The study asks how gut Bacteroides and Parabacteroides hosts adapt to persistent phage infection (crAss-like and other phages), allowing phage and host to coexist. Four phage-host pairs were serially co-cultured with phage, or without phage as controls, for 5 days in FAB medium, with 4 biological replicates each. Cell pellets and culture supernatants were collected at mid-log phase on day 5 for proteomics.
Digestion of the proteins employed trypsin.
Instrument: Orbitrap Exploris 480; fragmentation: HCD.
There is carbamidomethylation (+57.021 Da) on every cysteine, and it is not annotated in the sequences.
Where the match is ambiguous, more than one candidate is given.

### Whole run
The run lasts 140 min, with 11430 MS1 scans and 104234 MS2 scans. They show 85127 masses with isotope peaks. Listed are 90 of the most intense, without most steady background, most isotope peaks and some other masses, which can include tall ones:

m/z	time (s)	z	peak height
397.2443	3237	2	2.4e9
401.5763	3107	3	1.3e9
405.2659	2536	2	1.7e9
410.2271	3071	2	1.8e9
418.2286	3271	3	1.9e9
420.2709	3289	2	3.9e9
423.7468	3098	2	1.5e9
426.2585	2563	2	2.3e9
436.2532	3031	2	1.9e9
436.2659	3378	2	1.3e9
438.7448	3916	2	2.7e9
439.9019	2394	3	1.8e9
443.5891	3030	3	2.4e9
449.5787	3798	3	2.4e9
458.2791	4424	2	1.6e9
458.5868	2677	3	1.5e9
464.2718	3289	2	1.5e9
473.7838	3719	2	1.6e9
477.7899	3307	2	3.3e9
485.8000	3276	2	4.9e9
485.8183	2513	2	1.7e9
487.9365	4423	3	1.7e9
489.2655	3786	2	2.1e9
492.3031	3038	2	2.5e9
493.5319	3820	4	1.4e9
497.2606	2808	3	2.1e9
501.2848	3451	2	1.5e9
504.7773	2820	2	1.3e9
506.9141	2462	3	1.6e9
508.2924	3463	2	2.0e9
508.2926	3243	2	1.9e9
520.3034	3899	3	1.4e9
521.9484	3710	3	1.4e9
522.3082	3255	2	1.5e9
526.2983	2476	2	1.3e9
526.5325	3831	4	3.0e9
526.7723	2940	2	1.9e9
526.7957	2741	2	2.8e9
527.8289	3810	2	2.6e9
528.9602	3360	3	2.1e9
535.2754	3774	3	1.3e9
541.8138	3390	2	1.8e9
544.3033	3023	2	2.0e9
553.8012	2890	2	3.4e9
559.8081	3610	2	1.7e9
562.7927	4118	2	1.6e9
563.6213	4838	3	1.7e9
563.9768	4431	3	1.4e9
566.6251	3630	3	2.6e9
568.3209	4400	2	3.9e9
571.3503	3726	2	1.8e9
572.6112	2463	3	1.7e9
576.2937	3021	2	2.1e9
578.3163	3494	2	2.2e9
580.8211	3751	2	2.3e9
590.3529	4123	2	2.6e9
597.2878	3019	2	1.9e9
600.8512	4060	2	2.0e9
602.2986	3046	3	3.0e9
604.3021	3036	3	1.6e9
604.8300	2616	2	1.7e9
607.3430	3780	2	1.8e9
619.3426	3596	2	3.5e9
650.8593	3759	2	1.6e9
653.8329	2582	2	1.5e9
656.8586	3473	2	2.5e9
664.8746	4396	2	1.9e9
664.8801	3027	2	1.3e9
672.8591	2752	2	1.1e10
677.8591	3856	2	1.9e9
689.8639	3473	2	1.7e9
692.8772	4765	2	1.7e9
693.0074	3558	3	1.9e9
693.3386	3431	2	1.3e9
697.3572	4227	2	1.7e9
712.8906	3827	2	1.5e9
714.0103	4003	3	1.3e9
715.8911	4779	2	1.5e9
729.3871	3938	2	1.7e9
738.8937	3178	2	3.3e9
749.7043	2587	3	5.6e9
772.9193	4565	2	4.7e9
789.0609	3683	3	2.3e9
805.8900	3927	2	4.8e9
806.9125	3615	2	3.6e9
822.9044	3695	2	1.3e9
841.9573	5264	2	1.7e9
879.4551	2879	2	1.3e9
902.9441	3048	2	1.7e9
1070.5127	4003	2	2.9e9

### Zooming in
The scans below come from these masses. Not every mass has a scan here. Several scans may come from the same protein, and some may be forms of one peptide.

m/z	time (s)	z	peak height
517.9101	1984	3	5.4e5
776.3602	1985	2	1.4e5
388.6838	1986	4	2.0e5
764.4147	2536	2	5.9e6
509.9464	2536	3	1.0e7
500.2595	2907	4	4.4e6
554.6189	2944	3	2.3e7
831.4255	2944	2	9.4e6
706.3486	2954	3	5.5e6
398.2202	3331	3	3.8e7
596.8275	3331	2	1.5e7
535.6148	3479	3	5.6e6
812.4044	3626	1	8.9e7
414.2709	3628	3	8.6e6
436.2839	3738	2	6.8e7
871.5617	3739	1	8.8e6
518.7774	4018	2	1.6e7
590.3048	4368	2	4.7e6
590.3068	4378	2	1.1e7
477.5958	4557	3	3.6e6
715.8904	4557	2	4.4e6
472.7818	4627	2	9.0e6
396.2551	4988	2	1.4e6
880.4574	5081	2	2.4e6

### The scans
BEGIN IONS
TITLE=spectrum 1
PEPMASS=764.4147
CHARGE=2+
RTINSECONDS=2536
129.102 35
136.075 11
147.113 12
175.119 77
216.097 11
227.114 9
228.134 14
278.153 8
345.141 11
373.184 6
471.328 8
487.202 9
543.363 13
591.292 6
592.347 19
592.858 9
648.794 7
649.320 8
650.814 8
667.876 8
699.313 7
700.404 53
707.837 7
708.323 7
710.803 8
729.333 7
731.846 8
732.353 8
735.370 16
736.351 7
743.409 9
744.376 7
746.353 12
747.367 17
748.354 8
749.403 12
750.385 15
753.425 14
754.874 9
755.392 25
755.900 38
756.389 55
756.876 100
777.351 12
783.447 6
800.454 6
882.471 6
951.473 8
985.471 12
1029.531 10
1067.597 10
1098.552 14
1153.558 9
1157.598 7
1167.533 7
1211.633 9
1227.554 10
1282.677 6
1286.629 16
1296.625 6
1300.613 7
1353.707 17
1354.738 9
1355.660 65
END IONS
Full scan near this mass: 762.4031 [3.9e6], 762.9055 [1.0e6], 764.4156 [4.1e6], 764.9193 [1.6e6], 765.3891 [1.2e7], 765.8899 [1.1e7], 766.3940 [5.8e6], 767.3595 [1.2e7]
Possible peptides: {"SQEVQRQEILAAR": 0.99}
Labelled peaks:
y1	175.119
precursor-NH3++	755.900
y10++	592.347
b12	1353.707
b9	1098.552
y5	543.363
b8	985.471
b2	216.097
b3	345.141
y9-NH3	1067.597
b10	1211.633
y7	800.454
b11	1282.677
Likely also present: SREQFELSSYKR [z=2] - b3 373.184, y6 753.425, b6 777.351, y7 882.471, y8 1029.531, y9 1157.598, b10 1227.554, y10 1286.629, b11 1355.660

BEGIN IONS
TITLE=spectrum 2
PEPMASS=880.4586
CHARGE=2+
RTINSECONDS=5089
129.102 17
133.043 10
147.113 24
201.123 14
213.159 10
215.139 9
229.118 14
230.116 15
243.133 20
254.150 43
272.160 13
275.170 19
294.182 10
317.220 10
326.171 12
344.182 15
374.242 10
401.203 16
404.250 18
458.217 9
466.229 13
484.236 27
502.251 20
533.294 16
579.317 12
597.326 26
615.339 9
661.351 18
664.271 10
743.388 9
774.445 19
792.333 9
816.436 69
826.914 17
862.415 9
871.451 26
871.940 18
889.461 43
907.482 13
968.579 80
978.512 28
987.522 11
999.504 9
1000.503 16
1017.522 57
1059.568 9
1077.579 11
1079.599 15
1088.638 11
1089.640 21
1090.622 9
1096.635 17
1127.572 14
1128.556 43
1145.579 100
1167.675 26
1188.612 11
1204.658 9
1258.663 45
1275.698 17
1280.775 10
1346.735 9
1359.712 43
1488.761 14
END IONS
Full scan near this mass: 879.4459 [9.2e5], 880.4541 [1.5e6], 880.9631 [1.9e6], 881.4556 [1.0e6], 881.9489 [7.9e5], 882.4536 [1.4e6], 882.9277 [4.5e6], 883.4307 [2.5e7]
Possible peptides: {"GTLETIQQDLQESGIK": 0.99}
Labelled peaks:
y10	1145.579
y9	1017.522
y11	1258.663
b3-H2O	254.150
y12	1359.712
y10-NH3	1128.556
y8	889.461
b5-H2O	484.236
b6-H2O	597.326
b8	871.451
y1	147.113
b5	502.251
int. LE	243.133
y4	404.250
precursor-NH3++	871.940
y6	661.351
y1-H2O	129.102
y9-NH3	1000.503
y5	533.294
b4	401.203
int. TLE	344.182
y10-H2O	1127.572
y13	1488.761
int. DL	229.118
int. DL-CO	201.123
b3	272.160
int. TLE-H2O	326.171
y3	317.220
int. TL	215.139
b6	615.339
b7	743.388
y9-H2O	999.504

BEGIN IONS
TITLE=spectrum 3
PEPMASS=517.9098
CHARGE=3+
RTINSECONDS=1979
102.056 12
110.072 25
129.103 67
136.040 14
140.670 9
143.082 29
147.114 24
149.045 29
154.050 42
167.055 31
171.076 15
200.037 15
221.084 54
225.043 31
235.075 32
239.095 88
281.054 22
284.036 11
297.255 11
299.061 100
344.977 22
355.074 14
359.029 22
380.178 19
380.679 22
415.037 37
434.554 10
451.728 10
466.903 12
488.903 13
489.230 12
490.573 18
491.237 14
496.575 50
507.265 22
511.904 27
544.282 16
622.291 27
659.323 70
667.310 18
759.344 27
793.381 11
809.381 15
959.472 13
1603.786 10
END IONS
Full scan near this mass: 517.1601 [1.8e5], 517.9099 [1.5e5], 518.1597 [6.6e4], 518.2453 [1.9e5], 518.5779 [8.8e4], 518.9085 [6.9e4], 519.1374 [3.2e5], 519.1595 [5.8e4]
Possible peptides: {"SM[Oxidation]TEKTVHDVCTK": 0.99}
Labelled peaks:
y11++	659.323
y1-H2O	129.103
precursor-CH4SO+++	496.575
b2	235.075
precursor-H2O+++	511.904
y5	622.291
y6	759.344
imm. H	110.072
y1	147.114
y4	507.265
y6++	380.178
y9++	544.282
b2-CH4SO	171.076
y12+++	488.903
y8	959.472
imm. E	102.056
b7	793.381

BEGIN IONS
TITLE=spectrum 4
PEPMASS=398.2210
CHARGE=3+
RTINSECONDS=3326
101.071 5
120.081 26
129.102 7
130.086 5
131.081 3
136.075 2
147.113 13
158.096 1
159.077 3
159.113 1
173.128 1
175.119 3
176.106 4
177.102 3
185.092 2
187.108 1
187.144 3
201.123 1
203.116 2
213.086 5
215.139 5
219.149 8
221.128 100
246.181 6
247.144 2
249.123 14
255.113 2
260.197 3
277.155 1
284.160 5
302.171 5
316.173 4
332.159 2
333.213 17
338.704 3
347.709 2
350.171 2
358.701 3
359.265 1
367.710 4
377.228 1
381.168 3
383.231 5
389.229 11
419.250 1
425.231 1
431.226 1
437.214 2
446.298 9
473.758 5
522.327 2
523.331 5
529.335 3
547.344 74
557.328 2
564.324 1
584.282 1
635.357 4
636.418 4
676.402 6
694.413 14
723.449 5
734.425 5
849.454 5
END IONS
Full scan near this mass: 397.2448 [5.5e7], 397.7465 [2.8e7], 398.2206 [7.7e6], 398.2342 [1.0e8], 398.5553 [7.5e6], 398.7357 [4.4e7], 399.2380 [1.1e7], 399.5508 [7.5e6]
Possible peptides: {"FVPDVANFKR": 0.90}
Labelled peaks:
imm. F	120.081
a2	219.149
y8++	473.758
y6	734.425
y7	849.454
y5	635.357
y8+++	316.173
y1	175.119
b2	247.144
y4	564.324
y7++	425.231

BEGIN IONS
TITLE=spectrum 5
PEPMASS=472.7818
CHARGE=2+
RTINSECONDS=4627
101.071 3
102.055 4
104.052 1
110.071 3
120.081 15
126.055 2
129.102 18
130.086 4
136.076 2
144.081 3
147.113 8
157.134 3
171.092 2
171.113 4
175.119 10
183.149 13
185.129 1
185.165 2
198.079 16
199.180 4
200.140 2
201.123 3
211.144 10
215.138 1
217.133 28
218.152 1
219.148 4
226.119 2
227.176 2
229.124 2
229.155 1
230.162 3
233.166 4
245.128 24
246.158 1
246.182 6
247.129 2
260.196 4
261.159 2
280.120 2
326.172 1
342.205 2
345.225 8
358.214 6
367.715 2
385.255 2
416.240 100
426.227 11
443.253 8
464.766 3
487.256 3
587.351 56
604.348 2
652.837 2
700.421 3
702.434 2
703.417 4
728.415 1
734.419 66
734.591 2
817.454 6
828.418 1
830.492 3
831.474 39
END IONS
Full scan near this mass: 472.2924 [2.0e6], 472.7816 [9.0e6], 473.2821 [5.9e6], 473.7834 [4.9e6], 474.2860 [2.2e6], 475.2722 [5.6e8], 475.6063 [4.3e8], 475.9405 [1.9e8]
Possible peptides: {"IPFLEVAR": 0.99}
Labelled peaks:
y7++	416.240
y6	734.419
y5	587.351
y7	831.474
int. PF-CO	217.133
int. PF	245.128
imm. F	120.081
a2	183.149
b2	211.144
y1	175.119
y3	345.225
b3	358.214
int. VA	171.113
int. FL-CO	233.166
imm. E	102.055
int. PFLE	487.256
int. LEV	342.205
y4-NH3++	229.124
int. FL	261.159
y6++	367.715
y2	246.158

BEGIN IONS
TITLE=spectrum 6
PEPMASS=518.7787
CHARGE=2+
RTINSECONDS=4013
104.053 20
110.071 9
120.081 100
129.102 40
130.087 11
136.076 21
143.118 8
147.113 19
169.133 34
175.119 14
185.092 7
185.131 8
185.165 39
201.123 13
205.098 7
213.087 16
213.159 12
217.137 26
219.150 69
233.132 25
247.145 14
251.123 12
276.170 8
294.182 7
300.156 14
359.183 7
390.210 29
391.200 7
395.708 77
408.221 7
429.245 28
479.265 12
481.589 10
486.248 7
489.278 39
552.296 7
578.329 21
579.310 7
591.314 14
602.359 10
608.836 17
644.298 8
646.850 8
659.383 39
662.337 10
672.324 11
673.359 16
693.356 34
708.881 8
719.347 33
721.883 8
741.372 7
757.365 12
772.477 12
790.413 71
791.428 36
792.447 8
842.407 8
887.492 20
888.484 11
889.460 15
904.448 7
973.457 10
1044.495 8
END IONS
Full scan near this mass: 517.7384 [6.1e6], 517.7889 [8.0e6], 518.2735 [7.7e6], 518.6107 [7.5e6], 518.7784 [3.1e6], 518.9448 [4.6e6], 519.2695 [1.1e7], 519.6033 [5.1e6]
Relative to scan 4, this peptide measures about 156.10 Da lighter. Shared peaks include scan 4's b2. Moved by the same mass, divided by the ion's charge: scan 4's y4 to 408.221 (y3 here), y5 to 479.265 (y4 here), y6 to 578.329 (y5 here), y7 to 693.356 (y6 here), y8++ to 395.708 (y7++ here).
Possible peptides: {"FVPDVANFK": 0.99}
Labelled peaks:
imm. F	120.081
y7++	395.708
y7	790.413
a2	219.150
y1-H2O	129.102
y6	693.356
y5	578.329
y1	147.113
b2	247.145
y4	479.265
y1-NH3	130.087
y2-H2O	276.170
y3-NH3	391.200
y2	294.182
y3	408.221
Likely also present: M[Oxidation]INYKDLGLVNTR [z=3] - y1 175.119, y3 390.210, y4 489.278, y5 602.359, y6 659.383, y8 887.492

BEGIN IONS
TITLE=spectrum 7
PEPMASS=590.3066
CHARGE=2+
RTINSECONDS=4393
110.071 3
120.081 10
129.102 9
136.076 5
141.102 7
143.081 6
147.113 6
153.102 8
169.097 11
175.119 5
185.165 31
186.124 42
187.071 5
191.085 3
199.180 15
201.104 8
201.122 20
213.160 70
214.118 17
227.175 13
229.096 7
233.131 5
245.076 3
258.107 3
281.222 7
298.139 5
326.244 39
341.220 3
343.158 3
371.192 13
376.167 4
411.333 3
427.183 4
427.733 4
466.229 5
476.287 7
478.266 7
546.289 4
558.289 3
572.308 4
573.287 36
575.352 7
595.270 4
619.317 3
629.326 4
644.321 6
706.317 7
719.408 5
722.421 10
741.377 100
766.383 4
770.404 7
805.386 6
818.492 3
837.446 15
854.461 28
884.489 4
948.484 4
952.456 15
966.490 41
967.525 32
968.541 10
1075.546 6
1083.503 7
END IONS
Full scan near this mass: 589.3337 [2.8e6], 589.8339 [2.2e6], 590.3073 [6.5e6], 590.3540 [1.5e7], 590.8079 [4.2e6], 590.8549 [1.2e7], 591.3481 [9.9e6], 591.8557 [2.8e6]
Possible peptides: {"NVEDFVSLTR": 0.99}
Labelled peaks:
a2	186.124
y8	966.490
b2	214.118
y7	837.446
imm. F	120.081
y6	722.421
y5	575.352
y4	476.287
y1	175.119
y8-H2O	948.484
b3	343.158
Likely also present: VLILPAPAEEK [z=2] - y1 147.113, b2 213.160, b3 326.244, y5 573.287, y6 644.321, y7 741.377, y8 854.461

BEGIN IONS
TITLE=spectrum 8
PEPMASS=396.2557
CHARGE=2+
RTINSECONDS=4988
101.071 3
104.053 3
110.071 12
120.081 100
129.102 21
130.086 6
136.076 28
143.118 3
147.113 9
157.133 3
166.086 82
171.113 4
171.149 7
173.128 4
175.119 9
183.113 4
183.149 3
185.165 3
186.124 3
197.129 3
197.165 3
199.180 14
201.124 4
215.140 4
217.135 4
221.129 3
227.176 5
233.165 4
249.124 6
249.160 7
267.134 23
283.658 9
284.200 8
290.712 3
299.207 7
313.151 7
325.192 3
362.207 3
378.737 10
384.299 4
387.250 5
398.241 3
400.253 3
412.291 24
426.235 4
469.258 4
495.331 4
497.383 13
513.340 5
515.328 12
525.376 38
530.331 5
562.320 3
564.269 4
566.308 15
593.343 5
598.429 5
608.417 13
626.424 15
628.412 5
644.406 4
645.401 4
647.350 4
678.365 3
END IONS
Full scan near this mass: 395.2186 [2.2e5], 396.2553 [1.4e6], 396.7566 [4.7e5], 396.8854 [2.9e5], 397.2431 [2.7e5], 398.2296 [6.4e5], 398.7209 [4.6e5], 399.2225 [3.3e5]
Possible peptides: {"KGLLLTF": 0.35, "KGILITF": 0.30, "KGLILTF": 0.30}
Labelled peaks, taking the likeliest candidate:
imm. F	120.081
y1	166.086
b5	525.376
b4	412.291
y2	267.134
b6	626.424
int. LL-CO	199.180
a5	497.383
b6-H2O	608.417
b3	299.207
y2-H2O	249.124
a6	598.429
precursor-H2O++	387.250
int. LL	227.176
int. LT	215.140
a4	384.299
y6-H2O	645.401
int. GL	171.113
y3-H2O	362.207
int. GL-CO	143.118
b2	186.124
int. LT-H2O	197.129

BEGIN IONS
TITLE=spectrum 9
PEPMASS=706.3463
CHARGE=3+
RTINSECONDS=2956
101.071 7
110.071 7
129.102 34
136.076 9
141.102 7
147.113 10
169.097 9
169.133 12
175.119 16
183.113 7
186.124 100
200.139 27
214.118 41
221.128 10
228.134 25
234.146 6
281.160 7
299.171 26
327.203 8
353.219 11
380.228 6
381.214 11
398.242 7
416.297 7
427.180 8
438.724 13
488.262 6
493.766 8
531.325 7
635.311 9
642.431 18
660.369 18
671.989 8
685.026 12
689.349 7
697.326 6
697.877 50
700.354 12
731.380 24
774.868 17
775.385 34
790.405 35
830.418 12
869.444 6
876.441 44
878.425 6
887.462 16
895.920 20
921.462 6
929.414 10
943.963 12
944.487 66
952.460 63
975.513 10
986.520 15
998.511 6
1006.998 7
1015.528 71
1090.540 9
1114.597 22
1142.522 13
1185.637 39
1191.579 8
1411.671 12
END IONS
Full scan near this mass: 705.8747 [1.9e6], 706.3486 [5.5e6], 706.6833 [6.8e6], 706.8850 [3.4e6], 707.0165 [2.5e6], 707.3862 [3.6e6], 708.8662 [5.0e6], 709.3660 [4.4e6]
Possible peptides: {"NVLNQHGYTDVTDEDIKR": 0.99}
Labelled peaks:
a2	186.124
y16++	952.460
y7	876.441
b2	214.118
y3-NH3++	200.139
int. LN	228.134
y15++	895.920
y5	660.369
y13++	774.868
y1	175.119
y7++	438.724
b10	1142.522
y12	1411.671
y8	975.513
y16+++	635.311
imm. Y	136.076
y9	1090.540
y10	1191.579
b3	327.203
y4	531.325
imm. Q	101.071
y3	416.297
imm. H	110.071
y12-H2O++	697.326
y8++	488.262

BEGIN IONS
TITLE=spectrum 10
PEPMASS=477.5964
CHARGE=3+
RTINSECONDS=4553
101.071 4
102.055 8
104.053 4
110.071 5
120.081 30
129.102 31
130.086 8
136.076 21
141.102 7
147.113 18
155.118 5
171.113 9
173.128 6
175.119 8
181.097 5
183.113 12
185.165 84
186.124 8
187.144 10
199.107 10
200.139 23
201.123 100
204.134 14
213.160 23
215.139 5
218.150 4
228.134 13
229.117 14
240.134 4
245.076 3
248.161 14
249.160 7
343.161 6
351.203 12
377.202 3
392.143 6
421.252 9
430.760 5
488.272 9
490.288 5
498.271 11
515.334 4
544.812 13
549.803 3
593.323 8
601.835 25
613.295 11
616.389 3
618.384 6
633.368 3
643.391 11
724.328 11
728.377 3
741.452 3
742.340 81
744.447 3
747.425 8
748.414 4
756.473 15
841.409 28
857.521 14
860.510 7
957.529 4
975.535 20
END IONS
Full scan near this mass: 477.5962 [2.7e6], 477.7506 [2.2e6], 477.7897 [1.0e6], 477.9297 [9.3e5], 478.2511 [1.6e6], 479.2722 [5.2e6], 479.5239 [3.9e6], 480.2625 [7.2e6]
Possible peptides: {"DLNLDLEKLETK": 0.99}
Labelled peaks:
a2	201.123
y1-H2O	129.102
y10++	601.835
y8	975.535
y1	147.113
b2	229.117
y2	248.161
y9++	544.812
y8++	488.272
y1-NH3	130.086
y6	747.425
y10-NH3++	593.323
imm. E	102.055
y7	860.510
b3	343.161
y5	618.384
y7++	430.760
y4	490.288
y8-H2O	957.529
y3	377.202
Likely also present: LVEDFFGK [z=2] - y2 204.134, b2 213.160, y3 351.203, y4 498.271, y5 613.295, y6 742.340, y7 841.409

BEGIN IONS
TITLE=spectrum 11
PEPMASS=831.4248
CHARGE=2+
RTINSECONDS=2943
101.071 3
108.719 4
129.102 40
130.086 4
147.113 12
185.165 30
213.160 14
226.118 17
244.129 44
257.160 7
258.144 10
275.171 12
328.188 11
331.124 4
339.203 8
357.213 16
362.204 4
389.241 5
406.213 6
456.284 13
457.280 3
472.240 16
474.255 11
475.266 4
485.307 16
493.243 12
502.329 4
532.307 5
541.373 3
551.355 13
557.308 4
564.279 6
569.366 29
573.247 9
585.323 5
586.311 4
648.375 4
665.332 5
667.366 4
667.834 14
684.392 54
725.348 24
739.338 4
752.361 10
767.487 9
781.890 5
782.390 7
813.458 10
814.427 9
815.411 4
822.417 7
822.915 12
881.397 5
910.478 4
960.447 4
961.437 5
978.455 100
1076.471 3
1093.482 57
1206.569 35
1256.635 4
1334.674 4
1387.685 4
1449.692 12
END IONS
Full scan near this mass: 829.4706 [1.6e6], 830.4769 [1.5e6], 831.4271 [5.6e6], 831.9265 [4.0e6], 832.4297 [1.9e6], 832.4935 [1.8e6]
Possible peptides: {"VIDKLDPESTASMQK": 0.99}
Labelled peaks:
y9	978.455
y10	1093.482
b6	684.392
int. DK	244.129
y1-H2O	129.102
y11	1206.569
a2	185.165
b5	569.366
y13++	725.348
int. IDK	357.213
int. DKLD	472.240
b2	213.160
y12++	667.834
b4	456.284
b5-H2O	551.355
y1	147.113
y13	1449.692
y4	493.243
precursor-NH3++	822.915
y2	275.171
b3	328.188
y7	752.361
y2-NH3	258.144
int. PESTAS	573.247
precursor-H2O++	822.417
y14++ M+1	782.390
y2-H2O	257.160
y3	406.213
y5	564.279
y14++	781.890
y6	665.332
y9-NH3	961.437
y8	881.397
y9-H2O	960.447
b8	910.478
y1-NH3	130.086
b12	1256.635
b13	1387.685
y12	1334.674
b6-NH3	667.366
a5	541.373
imm. Q	101.071

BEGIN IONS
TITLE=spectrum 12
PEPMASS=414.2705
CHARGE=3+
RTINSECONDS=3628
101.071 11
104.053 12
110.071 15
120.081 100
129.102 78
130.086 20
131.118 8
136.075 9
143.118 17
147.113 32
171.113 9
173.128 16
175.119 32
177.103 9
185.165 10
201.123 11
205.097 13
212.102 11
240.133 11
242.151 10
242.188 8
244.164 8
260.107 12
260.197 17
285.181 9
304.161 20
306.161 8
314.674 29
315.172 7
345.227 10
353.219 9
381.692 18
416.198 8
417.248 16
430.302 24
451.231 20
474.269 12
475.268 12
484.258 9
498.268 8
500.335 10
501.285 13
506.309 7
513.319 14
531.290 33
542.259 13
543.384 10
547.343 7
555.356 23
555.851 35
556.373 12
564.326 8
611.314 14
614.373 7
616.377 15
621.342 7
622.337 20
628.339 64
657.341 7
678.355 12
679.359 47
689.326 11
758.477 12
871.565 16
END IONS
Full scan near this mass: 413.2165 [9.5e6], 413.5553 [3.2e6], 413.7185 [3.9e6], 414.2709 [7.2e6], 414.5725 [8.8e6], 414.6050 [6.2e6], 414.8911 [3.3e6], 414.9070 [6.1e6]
Possible peptides: {"IQKLTNLGILK": 0.99}
Labelled peaks:
y1-H2O	129.102
y10-NH3++	555.851
y1	147.113
y4	430.302
y10-H2O++	555.356
y1-NH3	130.086
y2	260.197
y8	871.565
y7	758.477
imm. Q	101.071
b2	242.151
y9++	500.335
y5	543.384
b3-NH3	353.219
Likely also present: LKMQLPNIER [z=3] - y1 175.119, b2 242.188, y2 304.161, y3 417.248, b4 501.285, y4 531.290, b5 614.373, y5 628.339

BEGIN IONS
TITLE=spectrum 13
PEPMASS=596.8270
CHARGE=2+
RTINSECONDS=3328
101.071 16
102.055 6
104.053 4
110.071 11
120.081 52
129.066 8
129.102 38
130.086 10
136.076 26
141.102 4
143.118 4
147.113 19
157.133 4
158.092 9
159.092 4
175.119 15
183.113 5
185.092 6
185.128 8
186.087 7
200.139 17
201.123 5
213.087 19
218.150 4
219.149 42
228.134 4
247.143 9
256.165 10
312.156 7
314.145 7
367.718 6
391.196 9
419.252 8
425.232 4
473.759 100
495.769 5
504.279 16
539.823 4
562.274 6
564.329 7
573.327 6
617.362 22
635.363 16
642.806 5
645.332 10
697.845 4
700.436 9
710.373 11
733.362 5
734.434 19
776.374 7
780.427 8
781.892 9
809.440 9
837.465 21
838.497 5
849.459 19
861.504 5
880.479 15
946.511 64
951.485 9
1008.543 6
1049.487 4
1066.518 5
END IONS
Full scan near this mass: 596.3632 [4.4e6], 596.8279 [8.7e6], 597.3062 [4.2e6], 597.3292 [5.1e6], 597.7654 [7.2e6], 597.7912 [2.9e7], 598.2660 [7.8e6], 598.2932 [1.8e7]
The same neutral mass as scan 4, at another charge and at about the same time. The peaks in common include that scan's b2, y1, y4, y5, y6, y7, y7++ and y8++.
Possible peptides: {"FVPDVANFKR": 0.99}
Labelled peaks:
y8++	473.759
y8	946.511
imm. F	120.081
a2	219.149
y6	734.434
int. PD	213.087
y7	849.459
y5	635.363
y1	175.119
b2	247.143
y1-NH3	158.092
int. VPD	312.156
y4	564.329
int. AN	186.087
y6++	367.718
int. PD-CO	185.092
y7++	425.232
Likely also present: GADNGYLLTDR [z=2] - b2 129.066, y3 391.196, y4 504.279, y5 617.362, y6 780.427, y8 951.485, y9 1066.518

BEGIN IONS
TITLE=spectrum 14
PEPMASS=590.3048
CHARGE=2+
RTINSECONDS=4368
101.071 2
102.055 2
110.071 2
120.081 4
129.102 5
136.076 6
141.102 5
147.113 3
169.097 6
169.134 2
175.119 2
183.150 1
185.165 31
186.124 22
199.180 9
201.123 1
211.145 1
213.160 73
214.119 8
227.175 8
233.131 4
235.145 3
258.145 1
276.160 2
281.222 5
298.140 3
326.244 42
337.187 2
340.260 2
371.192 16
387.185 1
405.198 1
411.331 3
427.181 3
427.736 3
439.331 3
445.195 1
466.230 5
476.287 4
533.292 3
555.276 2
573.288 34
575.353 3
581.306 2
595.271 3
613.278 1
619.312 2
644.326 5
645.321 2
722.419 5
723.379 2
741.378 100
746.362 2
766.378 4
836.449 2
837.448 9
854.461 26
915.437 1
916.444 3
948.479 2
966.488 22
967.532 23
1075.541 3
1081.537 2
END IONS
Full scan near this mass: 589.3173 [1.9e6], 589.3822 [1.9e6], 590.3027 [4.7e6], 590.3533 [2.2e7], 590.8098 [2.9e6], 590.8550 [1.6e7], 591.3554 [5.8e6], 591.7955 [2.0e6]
Same precursor as scan 7 and at about the same time. Shared peaks include that scan's b2, y1, y4, y5, y6, y7 and y8.
Possible peptides: {"NVEDFVSLTR": 0.99}
Labelled peaks:
y8	966.488
a2	186.124
y7	837.448
b2	214.119
y6	722.419
y4	476.287
imm. F	120.081
y5	575.353
precursor-H2O++	581.306
y1	175.119
y8-H2O	948.479
imm. E	102.055
Likely also present: VLILPAPAEEK [z=2] - y1 147.113, b2 213.160, b3 326.244, y3 405.198, b4 439.331, y5 573.288, y6 644.326, y7 741.378, y8 854.461

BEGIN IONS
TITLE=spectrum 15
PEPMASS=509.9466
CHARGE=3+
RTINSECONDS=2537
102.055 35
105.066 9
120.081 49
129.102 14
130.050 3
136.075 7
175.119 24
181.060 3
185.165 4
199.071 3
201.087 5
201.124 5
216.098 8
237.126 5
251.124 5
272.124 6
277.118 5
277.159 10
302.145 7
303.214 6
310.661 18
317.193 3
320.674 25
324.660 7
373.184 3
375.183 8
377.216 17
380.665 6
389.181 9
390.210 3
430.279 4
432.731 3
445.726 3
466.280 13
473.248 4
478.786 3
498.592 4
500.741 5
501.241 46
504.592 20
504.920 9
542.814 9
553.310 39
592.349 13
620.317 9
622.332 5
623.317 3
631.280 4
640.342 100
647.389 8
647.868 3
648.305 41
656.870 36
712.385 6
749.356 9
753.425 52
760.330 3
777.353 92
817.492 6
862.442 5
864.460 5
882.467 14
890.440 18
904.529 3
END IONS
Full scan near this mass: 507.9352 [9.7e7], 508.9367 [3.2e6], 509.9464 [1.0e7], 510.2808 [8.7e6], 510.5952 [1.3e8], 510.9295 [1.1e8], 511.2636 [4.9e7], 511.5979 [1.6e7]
The same neutral mass as scan 1, at another charge and at about the same time. The peaks in common include scan 1's b2, y1 and y10++.
Possible peptides: {"SQEVQRQEILAAR": 0.90}
Labelled peaks:
y11++	656.870
imm. E	102.055
y1	175.119
y10++	592.349
y9++	542.814
b2	216.098
y12-NH3++	712.385
y4	430.279
y11-H2O++	647.868
b2-NH3	199.071
y3	317.193
y8++	478.786
Likely also present: SREQFELSSYKR [z=3] - y2 303.214, b3 373.184, y3 466.280, b4 501.241, y4 553.310, y5 640.342, y6 753.425, b6 777.353, y7 882.467, b7 890.440

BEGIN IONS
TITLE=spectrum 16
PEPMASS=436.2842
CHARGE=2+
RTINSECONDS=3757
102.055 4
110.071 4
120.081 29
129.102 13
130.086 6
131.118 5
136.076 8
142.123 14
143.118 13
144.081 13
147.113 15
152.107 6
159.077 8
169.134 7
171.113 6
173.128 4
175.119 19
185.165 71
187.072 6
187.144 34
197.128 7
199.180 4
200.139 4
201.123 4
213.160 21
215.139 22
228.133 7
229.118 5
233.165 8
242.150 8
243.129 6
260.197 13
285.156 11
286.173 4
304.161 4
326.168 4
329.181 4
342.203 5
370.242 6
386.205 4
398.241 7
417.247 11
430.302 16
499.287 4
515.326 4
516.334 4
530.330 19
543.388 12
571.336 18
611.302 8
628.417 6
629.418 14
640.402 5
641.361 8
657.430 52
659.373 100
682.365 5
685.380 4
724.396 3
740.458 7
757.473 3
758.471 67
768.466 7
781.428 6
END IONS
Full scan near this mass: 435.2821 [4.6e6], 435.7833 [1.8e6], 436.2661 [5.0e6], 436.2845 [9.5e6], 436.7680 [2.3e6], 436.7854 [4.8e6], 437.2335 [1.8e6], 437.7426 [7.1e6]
Against scan 12, this peptide measures about 369.24 Da lighter. The peaks in common include scan 12's y1, y2, y4, y5 and y7.
Possible peptides: {"LTNLGILK": 0.99}
Labelled peaks:
y7	758.471
y6	657.430
a2	187.144
b2	215.139
y4	430.302
y1	147.113
y2	260.197
y1-H2O	129.102
y5	543.388
int. NLG	285.156
b2-H2O	197.128
int. NLGI	398.241
y1-NH3	130.086
y6-NH3	640.402
int. TNLG	386.205
b5	499.287
b3	329.181

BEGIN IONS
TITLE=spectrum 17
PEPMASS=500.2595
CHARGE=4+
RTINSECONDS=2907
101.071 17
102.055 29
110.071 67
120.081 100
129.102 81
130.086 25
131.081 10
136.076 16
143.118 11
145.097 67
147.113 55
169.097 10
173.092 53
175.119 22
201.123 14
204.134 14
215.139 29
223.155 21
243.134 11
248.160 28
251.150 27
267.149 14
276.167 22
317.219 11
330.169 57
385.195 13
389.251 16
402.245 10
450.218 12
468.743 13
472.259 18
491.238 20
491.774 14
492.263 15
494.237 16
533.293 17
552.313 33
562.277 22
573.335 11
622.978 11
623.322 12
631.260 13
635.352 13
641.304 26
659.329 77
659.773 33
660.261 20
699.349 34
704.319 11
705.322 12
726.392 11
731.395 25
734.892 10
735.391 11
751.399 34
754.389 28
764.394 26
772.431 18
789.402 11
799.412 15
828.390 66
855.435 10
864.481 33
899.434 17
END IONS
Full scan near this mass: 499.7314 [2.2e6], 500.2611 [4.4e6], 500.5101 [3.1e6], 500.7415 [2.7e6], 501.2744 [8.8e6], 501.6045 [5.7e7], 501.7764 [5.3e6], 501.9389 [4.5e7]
Possible peptides: {"IEGTEDSHTKDVLNQAIK": 0.90}
Labelled peaks:
y1-H2O	129.102
imm. H	110.071
y1	147.113
a2	215.139
imm. E	102.055
y1-NH3	130.086
imm. Q	101.071
y14++	799.412
y13++ M+1	735.391
y5	573.335
b2	243.134
y13++	734.892
Likely also present: TAEM[Oxidation]YLTR [z=2] - b2 173.092, y1 175.119, y2 276.167, y3 389.251, y4 552.313, y5 699.349, y6 828.390, y7 899.434

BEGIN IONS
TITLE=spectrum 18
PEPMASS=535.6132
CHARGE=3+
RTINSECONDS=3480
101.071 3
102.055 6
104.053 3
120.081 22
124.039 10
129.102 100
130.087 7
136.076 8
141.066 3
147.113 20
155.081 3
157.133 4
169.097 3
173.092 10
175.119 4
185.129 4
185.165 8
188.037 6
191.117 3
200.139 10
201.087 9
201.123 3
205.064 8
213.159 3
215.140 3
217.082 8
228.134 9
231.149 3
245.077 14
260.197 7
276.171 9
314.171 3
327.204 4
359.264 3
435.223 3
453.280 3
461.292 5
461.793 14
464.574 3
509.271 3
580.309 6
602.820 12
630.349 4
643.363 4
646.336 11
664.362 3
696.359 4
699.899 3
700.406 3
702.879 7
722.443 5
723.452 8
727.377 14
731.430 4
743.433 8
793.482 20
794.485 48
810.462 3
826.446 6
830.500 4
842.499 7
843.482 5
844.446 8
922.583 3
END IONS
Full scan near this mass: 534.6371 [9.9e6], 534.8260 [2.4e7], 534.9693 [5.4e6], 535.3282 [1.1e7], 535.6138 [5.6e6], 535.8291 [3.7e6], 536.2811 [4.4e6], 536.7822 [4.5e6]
Possible peptides: {"AEISPDINRDTFVK": 0.90}
Labelled peaks:
y1-H2O	129.102
imm. F	120.081
y1	147.113
y10++	602.820
y11++	646.336
a2	173.092
b2	201.087
y1-NH3	130.087
y12++	702.879
imm. E	102.055
b3	314.171
Likely also present: NLVIVESPAK [z=2] - b2 228.134, b3 327.204, y6 630.349, y7 743.433, y8 842.499

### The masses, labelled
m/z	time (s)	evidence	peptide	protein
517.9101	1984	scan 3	SM[Oxidation]TEKTVHDVCTK	Uncharacterized protein (A0A412PGT6)
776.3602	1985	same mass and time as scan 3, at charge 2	SM[Oxidation]TEKTVHDVCTK	Uncharacterized protein (A0A412PGT6)
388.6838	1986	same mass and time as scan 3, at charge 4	SM[Oxidation]TEKTVHDVCTK	Uncharacterized protein (A0A412PGT6)
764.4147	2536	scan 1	SQEVQRQEILAAR	ppaX
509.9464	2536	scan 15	SQEVQRQEILAAR	ppaX
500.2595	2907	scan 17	IEGTEDSHTKDVLNQAIK	ppaX
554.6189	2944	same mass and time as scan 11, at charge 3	VIDKLDPESTASMQK	2-dehydropantoate 2-reductase (A0A3E4KVS4)
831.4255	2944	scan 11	VIDKLDPESTASMQK	2-dehydropantoate 2-reductase (A0A3E4KVS4)
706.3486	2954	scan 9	NVLNQHGYTDVTDEDIKR	ppaX
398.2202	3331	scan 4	FVPDVANFKR	Uncharacterized protein (A0A412PGT6)
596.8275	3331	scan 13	FVPDVANFKR	Uncharacterized protein (A0A412PGT6)
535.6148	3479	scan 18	AEISPDINRDTFVK	2-dehydropantoate 2-reductase (A0A3E4KVS4)
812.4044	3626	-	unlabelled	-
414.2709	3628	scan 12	IQKLTNLGILK	AsnC family transcriptional regulator (A0A414LGC3)
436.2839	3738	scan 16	LTNLGILK	AsnC family transcriptional regulator (A0A414LGC3)
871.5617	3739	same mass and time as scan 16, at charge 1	LTNLGILK	AsnC family transcriptional regulator (A0A414LGC3)
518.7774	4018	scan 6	FVPDVANFK	Uncharacterized protein (A0A412PGT6)
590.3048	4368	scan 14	NVEDFVSLTR	Uncharacterized protein (A0A412PGT6)
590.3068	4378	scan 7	NVEDFVSLTR	Uncharacterized protein (A0A412PGT6)
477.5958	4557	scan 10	DLNLDLEKLETK	ppaX
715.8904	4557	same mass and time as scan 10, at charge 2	DLNLDLEKLETK	ppaX
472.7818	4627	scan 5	IPFLEVAR	AsnC family transcriptional regulator (A0A414LGC3)
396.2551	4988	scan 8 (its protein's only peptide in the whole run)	KGLLLTF (I or L uncertain)	MATE family efflux transporter (A0A415N9J4) (rests on one peptide)
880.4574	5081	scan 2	GTLETIQQDLQESGIK	2-dehydropantoate 2-reductase (A0A3E4KVS4)

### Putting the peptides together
- Scans 1, 9, 10, 15 and 17: 4 peptides of phosphoglycolate phosphatase (ppaX, A0A6N2WJC4, Bacteroides intestinalis). These scans cover residues 27-44, 428-440, 447-464 and 515-526 of its 715 residues.
- Scans 2, 11 and 18: 3 peptides of 2-dehydropantoate 2-reductase (DWZ32_17465, A0A3E4KVS4, Bacteroides intestinalis). These scans cover residues 164-193 and 253-267 of its 307 residues.
- Scans 3, 4, 6, 7, 13 and 14: 4 peptides of Uncharacterized protein (DWX27_04100, A0A412PGT6, Bacteroides intestinalis). These scans cover residues 19-28, 46-55 and 144-156 of its 208 residues.
- Scans 5, 12 and 16: 3 peptides of AsnC family transcriptional regulator (DW712_06370, A0A414LGC3, Bacteroides intestinalis). These scans cover residues 23-30 and 43-53 of its 158 residues.